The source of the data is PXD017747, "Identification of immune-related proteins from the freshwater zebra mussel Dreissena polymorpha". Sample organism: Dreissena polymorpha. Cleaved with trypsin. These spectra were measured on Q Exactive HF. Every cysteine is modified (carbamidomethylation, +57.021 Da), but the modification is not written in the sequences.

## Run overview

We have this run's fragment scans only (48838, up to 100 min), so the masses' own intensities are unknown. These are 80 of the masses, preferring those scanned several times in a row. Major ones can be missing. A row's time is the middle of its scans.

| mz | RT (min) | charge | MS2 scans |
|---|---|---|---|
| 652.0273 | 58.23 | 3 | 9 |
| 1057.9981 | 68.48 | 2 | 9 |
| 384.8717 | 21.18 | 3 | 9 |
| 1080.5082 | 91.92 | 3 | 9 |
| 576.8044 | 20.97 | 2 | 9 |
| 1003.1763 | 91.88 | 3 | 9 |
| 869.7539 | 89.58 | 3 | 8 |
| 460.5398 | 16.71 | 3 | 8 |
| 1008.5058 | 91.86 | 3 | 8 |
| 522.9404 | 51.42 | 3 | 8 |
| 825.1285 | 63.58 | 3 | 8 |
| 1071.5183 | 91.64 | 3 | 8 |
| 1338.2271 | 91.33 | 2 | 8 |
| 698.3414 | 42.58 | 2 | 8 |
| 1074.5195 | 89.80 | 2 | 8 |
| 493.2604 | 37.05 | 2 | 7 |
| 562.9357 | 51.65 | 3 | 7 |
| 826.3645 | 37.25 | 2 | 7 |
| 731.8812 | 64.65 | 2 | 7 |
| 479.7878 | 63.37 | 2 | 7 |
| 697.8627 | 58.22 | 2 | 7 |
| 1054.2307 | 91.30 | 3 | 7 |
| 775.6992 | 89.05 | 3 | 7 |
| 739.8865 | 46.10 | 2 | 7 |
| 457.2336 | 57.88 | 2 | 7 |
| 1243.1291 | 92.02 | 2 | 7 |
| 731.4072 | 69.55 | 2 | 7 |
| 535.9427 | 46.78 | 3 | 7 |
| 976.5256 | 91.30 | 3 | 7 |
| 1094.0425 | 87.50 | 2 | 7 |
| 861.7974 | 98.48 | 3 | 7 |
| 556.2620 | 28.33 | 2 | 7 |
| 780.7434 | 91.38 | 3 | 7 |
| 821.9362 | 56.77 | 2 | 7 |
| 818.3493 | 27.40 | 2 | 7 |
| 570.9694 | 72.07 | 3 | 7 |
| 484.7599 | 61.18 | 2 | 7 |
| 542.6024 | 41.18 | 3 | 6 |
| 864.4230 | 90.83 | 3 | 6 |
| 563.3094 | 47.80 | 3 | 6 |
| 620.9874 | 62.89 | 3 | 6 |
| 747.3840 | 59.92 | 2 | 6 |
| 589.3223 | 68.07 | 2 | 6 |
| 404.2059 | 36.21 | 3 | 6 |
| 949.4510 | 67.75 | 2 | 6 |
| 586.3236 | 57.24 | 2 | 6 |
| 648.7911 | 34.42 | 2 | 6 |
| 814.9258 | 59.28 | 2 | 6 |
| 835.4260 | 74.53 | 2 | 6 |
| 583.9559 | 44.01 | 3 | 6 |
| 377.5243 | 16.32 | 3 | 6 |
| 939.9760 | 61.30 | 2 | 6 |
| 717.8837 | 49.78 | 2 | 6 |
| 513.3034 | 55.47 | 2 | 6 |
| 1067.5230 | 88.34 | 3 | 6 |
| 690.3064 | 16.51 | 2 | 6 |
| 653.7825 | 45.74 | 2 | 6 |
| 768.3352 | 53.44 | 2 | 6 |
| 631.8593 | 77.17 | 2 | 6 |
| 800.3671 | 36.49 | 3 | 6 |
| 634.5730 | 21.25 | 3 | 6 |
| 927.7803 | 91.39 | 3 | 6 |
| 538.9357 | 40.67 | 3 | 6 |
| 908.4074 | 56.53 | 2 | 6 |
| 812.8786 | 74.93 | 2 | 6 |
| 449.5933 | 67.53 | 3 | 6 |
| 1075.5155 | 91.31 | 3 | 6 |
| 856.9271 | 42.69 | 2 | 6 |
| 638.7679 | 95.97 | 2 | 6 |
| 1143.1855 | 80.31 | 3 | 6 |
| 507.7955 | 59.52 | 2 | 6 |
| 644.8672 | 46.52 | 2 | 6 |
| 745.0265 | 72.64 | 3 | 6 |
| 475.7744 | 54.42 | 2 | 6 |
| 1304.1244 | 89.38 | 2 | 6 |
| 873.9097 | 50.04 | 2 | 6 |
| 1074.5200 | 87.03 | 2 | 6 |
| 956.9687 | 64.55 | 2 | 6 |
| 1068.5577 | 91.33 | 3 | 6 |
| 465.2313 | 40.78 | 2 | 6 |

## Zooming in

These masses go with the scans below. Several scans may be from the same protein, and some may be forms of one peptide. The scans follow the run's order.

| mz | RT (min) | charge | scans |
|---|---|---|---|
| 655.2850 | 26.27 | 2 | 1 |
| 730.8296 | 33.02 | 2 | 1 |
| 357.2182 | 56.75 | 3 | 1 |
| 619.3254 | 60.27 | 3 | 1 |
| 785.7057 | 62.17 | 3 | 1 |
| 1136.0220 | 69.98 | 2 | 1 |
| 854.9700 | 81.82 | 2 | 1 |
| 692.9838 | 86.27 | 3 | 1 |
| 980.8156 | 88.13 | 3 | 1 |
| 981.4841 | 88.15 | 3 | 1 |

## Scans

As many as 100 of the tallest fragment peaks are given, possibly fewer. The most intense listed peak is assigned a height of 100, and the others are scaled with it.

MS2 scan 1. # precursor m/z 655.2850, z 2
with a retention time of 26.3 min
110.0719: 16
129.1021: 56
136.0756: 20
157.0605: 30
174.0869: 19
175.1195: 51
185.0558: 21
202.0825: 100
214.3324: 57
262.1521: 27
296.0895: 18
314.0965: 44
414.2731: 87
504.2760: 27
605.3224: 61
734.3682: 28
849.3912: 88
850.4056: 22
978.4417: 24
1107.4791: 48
Fragment matches: 175.1195 (y1 +R); 262.1521 (y2 +S); 504.2760 (y4 +EL); 605.3224 (y5 +T); 734.3682 (y6 +E); 849.3912 (y7 +D); 978.4417 (y8 +E); 1107.4791 (y9 +E); 202.0825 (b2 +SN); 185.0558 (b2-NH3); 314.0965 (b3-NH3); 174.0869 (a2)
Likeliest peptide: SNEEDETELSR with an M+1 precursor, almost certain, 99%
Source protein: SRCR domain-containing protein (DPMN_063563, A0A9D4CBS7)

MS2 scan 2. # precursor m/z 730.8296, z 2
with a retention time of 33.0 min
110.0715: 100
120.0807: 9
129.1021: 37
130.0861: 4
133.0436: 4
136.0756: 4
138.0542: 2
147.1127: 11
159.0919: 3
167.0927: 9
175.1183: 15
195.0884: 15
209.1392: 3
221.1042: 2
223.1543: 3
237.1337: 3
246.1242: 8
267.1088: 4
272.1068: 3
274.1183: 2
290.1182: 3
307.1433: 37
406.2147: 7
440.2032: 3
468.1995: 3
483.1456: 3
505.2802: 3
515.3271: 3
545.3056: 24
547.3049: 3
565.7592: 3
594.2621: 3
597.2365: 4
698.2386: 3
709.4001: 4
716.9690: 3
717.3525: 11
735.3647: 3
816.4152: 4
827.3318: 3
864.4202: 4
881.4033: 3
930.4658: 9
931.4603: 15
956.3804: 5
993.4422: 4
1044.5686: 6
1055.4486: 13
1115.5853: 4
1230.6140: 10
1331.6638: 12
Fragment matches: 147.1127 (y1 +K); 307.1433 (y2 +C); 406.2147 (y3 +V); 505.2802 (y4 +V); 735.3647 (y6 +TE); 864.4202 (y7 +E); 993.4422 (y8 +E); 565.7592 (y9 2+ +H); 594.2621 (y10 2+ +G); 274.1183 (b2 +SW); 468.1995 (b4 +GH); 597.2365 (b5 +E); 827.3318 (b7 +ET); 956.3804 (b8 +E); 1055.4486 (b9 +V); 129.1021 (y1-H2O); 130.0861 (y1-NH3); 290.1182 (y2-NH3); 717.3525 (y6-H2O); 246.1242 (a2); 440.2032 (a4); 167.0927 (GH-CO internal); 195.0884 (GH internal); 267.1088 (HE internal); 110.0715 (Imm-H); 133.0436 (Imm-C(cam)); 159.0919 (Imm-W)
Likeliest peptide: SWGHEETEVVCK, almost certain, 99%
Source protein: SRCR domain-containing protein (DPMN_063563, A0A9D4CBS7)

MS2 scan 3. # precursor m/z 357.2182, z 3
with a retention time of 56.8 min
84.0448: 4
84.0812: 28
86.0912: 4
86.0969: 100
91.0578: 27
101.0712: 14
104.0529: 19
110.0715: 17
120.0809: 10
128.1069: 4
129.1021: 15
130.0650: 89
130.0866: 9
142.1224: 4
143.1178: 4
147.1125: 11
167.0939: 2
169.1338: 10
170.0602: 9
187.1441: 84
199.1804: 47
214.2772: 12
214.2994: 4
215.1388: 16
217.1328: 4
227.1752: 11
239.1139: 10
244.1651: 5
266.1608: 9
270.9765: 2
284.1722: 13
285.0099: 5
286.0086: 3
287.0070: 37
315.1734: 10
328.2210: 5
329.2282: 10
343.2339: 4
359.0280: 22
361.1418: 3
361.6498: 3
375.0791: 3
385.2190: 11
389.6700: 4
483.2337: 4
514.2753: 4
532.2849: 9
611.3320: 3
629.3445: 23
Fragment matches: 147.1125 (y1 +K); 284.1722 (y2 +H); 385.2190 (y3 +T); 532.2849 (y4 +F); 629.3445 (y5 +P); 315.1734 (y5 2+); 215.1388 (b2 +TI); 328.2210 (b3 +L); 129.1021 (y1-H2O); 130.0866 (y1-NH3); 266.1608 (y2-H2O); 514.2753 (y4-H2O); 611.3320 (y5-H2O); 187.1441 (a2); 199.1804 (IL-CO internal); 227.1752 (IL internal); 239.1139 (TH internal); 483.2337 (PFTH internal); 84.0812 (Imm-K-NH3); 86.0969 (Imm-L/I); 110.0715 (Imm-H); 120.0809 (Imm-F)
Likeliest peptide: TILIPFTHK, almost certain, 99%
Source protein: FAD-binding PCMH-type domain-containing protein (DPMN_056899, A0A9D4HU16)

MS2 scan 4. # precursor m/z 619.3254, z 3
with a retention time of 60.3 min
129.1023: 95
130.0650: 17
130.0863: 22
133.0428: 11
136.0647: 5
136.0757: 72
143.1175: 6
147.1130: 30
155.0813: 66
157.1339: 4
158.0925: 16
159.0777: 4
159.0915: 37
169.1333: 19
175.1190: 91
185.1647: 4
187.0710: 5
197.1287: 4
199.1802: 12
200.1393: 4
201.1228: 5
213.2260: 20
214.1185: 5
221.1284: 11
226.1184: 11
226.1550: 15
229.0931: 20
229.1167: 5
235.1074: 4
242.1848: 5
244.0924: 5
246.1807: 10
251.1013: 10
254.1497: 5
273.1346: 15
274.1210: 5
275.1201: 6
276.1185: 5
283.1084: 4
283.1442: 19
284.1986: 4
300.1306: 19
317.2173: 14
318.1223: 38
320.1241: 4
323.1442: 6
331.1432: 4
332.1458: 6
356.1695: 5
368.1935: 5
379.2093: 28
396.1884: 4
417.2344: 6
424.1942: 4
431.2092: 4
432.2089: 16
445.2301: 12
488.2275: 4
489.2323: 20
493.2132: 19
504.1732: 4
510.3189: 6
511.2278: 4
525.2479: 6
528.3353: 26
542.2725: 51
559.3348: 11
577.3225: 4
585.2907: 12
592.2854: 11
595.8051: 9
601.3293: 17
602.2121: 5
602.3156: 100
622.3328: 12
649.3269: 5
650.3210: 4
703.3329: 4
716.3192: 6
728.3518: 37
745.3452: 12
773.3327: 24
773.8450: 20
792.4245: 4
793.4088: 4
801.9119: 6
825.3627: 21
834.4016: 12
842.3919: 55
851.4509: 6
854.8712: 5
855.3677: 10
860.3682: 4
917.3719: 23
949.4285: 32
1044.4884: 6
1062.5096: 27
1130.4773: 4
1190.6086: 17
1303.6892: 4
Fragment matches: 147.1130 (y1 +K); 246.1807 (y2 +V); 317.2173 (y3 +A); 834.4016 (y7); 949.4285 (y8 +D); 1062.5096 (y9 +I); 1190.6086 (y10 +K); 595.8051 (y10 2+); 1303.6892 (y11 +L); 801.9119 (y14 2+ +NNA); 851.4509 (y15 2+ +V); 155.0813 (b2 +GP); 254.1497 (b3 +V); 368.1935 (b4 +N); 129.1023 (y1-H2O); 130.0863 (y1-NH3); 649.3269 (b7-NH3); 226.1550 (a3); 133.0428 (Imm-C(cam))
Likeliest peptide: GPVNNALKIDCDLEAVK, almost certain, 99%
Source protein: Uncharacterized protein (DPMN_186670, A0A9D4DQ24)

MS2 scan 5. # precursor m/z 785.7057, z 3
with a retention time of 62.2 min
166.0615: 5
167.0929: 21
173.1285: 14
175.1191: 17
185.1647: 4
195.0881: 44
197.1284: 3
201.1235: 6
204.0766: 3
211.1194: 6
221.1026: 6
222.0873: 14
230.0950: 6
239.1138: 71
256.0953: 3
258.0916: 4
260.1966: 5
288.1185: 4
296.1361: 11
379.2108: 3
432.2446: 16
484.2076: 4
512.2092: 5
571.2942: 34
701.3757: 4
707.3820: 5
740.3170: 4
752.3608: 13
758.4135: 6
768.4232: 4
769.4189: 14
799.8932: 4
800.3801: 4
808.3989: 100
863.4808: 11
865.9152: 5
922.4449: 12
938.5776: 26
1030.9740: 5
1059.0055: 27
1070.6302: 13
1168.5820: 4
Fragment matches: 175.1191 (y1 +R); 379.2108 (y3 +FG); 707.3820 (y6 +NTL); 863.4808 (y7 +R); 432.2446 (y7 2+); 571.2942 (y9 2+ +YD); 808.3989 (y13 2+); 865.9152 (y14 2+ +D); 922.4449 (y15 2+ +I); 1059.0055 (y18 2+ +GTD); 239.1138 (b2 +TH); 296.1361 (b3 +G); 512.2092 (b5 +TD); 740.3170 (b7 +ID); 799.8932 (y13-NH3 2+); 221.1026 (b2-H2O); 211.1194 (a2); 167.0929 (HG-CO internal); 195.0881 (HG internal); 197.1284 (PV internal)
Likeliest peptide: THGTDIDPVYDYDRNTLFGR, almost certain, 99%
Source protein: Uncharacterized protein (DPMN_186670, A0A9D4DQ24)

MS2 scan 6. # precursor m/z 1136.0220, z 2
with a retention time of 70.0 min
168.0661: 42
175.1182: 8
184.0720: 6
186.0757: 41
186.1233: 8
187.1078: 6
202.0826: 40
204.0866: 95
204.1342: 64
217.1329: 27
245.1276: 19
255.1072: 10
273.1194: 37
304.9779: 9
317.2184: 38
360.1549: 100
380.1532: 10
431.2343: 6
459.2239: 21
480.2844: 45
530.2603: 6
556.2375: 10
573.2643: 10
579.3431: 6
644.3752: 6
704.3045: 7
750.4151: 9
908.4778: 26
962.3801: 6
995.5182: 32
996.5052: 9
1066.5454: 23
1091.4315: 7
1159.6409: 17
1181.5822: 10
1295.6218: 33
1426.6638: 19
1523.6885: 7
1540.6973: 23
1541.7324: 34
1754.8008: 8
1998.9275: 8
Fragment matches: 204.1342 (y2 +GK); 317.2184 (y3 +I); 480.2844 (y4 +Y); 750.4151 (y7 +GNV); 908.4778 (y9 +GT); 995.5182 (y10 +S); 1066.5454 (y11 +A); 1181.5822 (y12 +D); 1295.6218 (y13 +N); 1426.6638 (y14 +M); 1540.6973 (y15 +N); 1754.8008 (y17 +DV); 1998.9275 (y19 +PF); 202.0826 (b2 +NS); 273.1194 (b3 +A); 186.1233 (y2-H2O); 187.1078 (y2-NH3); 1523.6885 (y15-NH3); 184.0720 (b2-H2O); 255.1072 (b3-H2O); 245.1276 (a3); 360.1549 (PFD internal); 459.2239 (PFDV internal); 573.2643 (PFDVN internal); 704.3045 (PFDVNM internal)
Likeliest peptide: NSAPFDVNMNDASGTGNVYIGK, almost certain, 99%
Source protein: Uncharacterized protein (DPMN_186670, A0A9D4DQ24)

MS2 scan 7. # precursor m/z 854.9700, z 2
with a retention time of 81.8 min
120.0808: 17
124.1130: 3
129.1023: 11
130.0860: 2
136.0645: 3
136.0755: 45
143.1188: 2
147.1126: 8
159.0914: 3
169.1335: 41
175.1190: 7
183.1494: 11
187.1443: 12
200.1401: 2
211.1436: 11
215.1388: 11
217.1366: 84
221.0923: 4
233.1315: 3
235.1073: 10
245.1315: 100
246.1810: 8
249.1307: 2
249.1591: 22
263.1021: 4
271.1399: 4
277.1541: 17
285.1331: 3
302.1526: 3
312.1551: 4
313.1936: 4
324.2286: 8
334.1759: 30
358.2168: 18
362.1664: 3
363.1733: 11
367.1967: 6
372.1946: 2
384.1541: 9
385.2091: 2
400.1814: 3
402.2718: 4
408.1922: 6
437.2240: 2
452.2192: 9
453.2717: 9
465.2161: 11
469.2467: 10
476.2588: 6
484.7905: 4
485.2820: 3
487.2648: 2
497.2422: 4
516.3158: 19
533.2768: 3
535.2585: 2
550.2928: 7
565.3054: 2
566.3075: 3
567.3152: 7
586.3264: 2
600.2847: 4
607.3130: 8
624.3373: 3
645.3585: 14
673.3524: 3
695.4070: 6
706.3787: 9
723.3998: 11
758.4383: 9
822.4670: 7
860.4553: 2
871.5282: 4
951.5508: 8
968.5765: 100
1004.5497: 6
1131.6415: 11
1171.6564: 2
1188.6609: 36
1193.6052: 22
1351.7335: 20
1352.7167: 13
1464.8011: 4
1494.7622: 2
Fragment matches: 147.1126 (y1 +K); 246.1810 (y2 +V); 402.2718 (y4 +GV); 516.3158 (y5 +N); 645.3585 (y6 +E); 758.4383 (y7 +L); 871.5282 (y8 +L); 968.5765 (y9 +P); 484.7905 (y9 2+); 1131.6415 (y10 +Y); 1188.6609 (y11 +G); 1351.7335 (y12 +Y); 1464.8011 (y13 +L); 245.1315 (b2 +IM); 358.2168 (b3 +L); 1193.6052 (b10); 129.1023 (y1-H2O); 130.0860 (y1-NH3); 951.5508 (y9-NH3); 586.3264 (y11-NH3 2+); 217.1366 (a2); 183.1494 (PL-CO internal); 211.1436 (PL internal); 221.0923 (YG internal); 249.1591 (LY-CO internal); 271.1399 (NGV internal); 277.1541 (LY internal); 324.2286 (PLL internal); 334.1759 (LYG internal); 384.1541 (YGY internal); 400.1814 (ENGV internal); 408.1922 (MLY internal); 453.2717 (PLLE internal); 465.2161 (MLYG internal); 497.2422 (LYGY internal); 567.3152 (PLLEN internal); 624.3373 (PLLENG internal); 136.0755 (Imm-Y)
Likeliest peptide: IMLYGYPLLENGVVK, almost certain, 99%
Source protein: Uncharacterized protein (DPMN_186670, A0A9D4DQ24)

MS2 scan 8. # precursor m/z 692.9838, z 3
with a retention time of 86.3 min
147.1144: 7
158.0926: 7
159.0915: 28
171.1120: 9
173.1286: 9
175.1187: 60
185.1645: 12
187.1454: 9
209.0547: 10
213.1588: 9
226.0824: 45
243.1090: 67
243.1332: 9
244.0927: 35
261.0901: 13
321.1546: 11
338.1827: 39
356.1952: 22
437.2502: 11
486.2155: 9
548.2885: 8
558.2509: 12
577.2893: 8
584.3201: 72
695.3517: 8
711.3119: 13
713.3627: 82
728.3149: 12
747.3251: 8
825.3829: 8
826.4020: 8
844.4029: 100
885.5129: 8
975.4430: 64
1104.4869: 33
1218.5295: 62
Fragment matches: 175.1187 (y1 +R); 338.1827 (y2 +Y); 437.2502 (y3 +V); 584.3201 (y4 +F); 713.3627 (y5 +E); 844.4029 (y6 +M); 975.4430 (y7 +M); 1104.4869 (y8 +E); 1218.5295 (y9 +N); 243.1090 (b2 +NQ); 356.1952 (b3 +L); 558.2509 (b5 +SD); 158.0926 (y1-NH3); 321.1546 (y2-NH3); 695.3517 (y5-H2O); 226.0824 (b2-NH3); 728.3149 (b7-H2O); 244.0927 (NE internal); 261.0901 (EM internal)
Likeliest peptide: NQLSDSTINEMMEFVYR, almost certain, 99%
Source protein: SRCR domain-containing protein (DPMN_063563, A0A9D4CBS7)

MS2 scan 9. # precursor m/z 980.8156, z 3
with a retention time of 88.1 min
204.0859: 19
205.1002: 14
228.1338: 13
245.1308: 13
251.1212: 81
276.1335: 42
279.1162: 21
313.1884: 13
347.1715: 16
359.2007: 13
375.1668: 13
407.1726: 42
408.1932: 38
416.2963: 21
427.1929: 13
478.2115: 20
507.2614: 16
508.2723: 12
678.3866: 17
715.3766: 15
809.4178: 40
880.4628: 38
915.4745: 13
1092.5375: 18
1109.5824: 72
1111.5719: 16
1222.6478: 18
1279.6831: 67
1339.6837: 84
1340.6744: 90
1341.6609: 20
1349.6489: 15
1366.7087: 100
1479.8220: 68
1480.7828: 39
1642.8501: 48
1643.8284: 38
Fragment matches: 416.2963 (y3 +LKR); 678.3866 (y5 +FD); 809.4178 (y6 +M); 880.4628 (y7 +A); 1109.5824 (y9 +QT); 1222.6478 (y10 +I); 1279.6831 (y11 +G); 1366.7087 (y12 +S); 1479.8220 (y13 +L); 1642.8501 (y14 +Y); 279.1162 (b2 +MF); 407.1726 (b3 +Q); 478.2115 (b4 +A); 1092.5375 (y9-NH3); 251.1212 (a2); 276.1335 (FQ internal); 313.1884 (QAL internal); 347.1715 (FQA internal)
Likeliest peptide: MFQALEENTSFYLSGIQTAMFDLKR, almost certain, 99%
Source protein: SRCR domain-containing protein (DPMN_063563, A0A9D4CBS7)

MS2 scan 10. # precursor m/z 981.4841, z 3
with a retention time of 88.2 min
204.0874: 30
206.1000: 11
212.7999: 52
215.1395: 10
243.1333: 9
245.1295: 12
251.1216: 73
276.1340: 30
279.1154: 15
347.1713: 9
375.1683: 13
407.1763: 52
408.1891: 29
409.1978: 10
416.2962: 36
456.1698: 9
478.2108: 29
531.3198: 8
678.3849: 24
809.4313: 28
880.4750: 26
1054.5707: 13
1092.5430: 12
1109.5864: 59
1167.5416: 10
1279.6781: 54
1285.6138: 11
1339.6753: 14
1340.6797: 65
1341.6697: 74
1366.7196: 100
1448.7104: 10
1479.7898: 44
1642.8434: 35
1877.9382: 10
Fragment matches: 416.2962 (y3 +LKR); 531.3198 (y4 +D); 678.3849 (y5 +F); 809.4313 (y6 +M); 880.4750 (y7 +A); 1109.5864 (y9 +QT); 1279.6781 (y11 +GI); 1366.7196 (y12 +S); 1479.7898 (y13 +L); 1642.8434 (y14 +Y); 279.1154 (b2 +MF); 407.1763 (b3 +Q); 478.2108 (b4 +A); 1092.5430 (y9-NH3); 251.1216 (a2); 215.1395 (LE-CO internal); 243.1333 (LE internal); 276.1340 (FQ internal); 347.1713 (FQA internal)
Likeliest peptide: MFQALEENTSFYLSGIQTAMFDLKR with an M+2 precursor, almost certain, 98%
Source protein: SRCR domain-containing protein (DPMN_063563, A0A9D4CBS7)

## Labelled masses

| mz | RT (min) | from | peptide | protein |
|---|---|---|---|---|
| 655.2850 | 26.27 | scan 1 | SNEEDETELSR with an M+1 precursor | SRCR domain-containing protein (A0A9D4CBS7) |
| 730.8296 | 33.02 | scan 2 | SWGHEETEVVCK | SRCR domain-containing protein (A0A9D4CBS7) |
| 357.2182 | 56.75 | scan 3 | TILIPFTHK | FAD-binding PCMH-type domain-containing protein (A0A9D4HU16) |
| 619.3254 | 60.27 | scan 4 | GPVNNALKIDCDLEAVK | Uncharacterized protein (A0A9D4DQ24) |
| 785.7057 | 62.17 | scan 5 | THGTDIDPVYDYDRNTLFGR | Uncharacterized protein (A0A9D4DQ24) |
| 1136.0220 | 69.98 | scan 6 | NSAPFDVNMNDASGTGNVYIGK | Uncharacterized protein (A0A9D4DQ24) |
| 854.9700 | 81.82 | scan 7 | IMLYGYPLLENGVVK | Uncharacterized protein (A0A9D4DQ24) |
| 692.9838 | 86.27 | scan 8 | NQLSDSTINEMMEFVYR | SRCR domain-containing protein (A0A9D4CBS7) |
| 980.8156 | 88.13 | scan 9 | MFQALEENTSFYLSGIQTAMFDLKR | SRCR domain-containing protein (A0A9D4CBS7) |
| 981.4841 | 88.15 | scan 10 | MFQALEENTSFYLSGIQTAMFDLKR with an M+2 precursor | SRCR domain-containing protein (A0A9D4CBS7) |

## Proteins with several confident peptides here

- Scans 1, 2, 8, 9 and 10: 4 peptides of SRCR domain-containing protein (DPMN_063563, A0A9D4CBS7). These scans cover residues 304-328, 806-822, 949-959 and 979-990 of its 1049 residues.
- Scans 4, 5, 6 and 7: 4 peptides of Uncharacterized protein (DPMN_186670, A0A9D4DQ24). These scans cover residues 44-60, 692-706, 1030-1051 and 1237-1256 of its 1428 residues.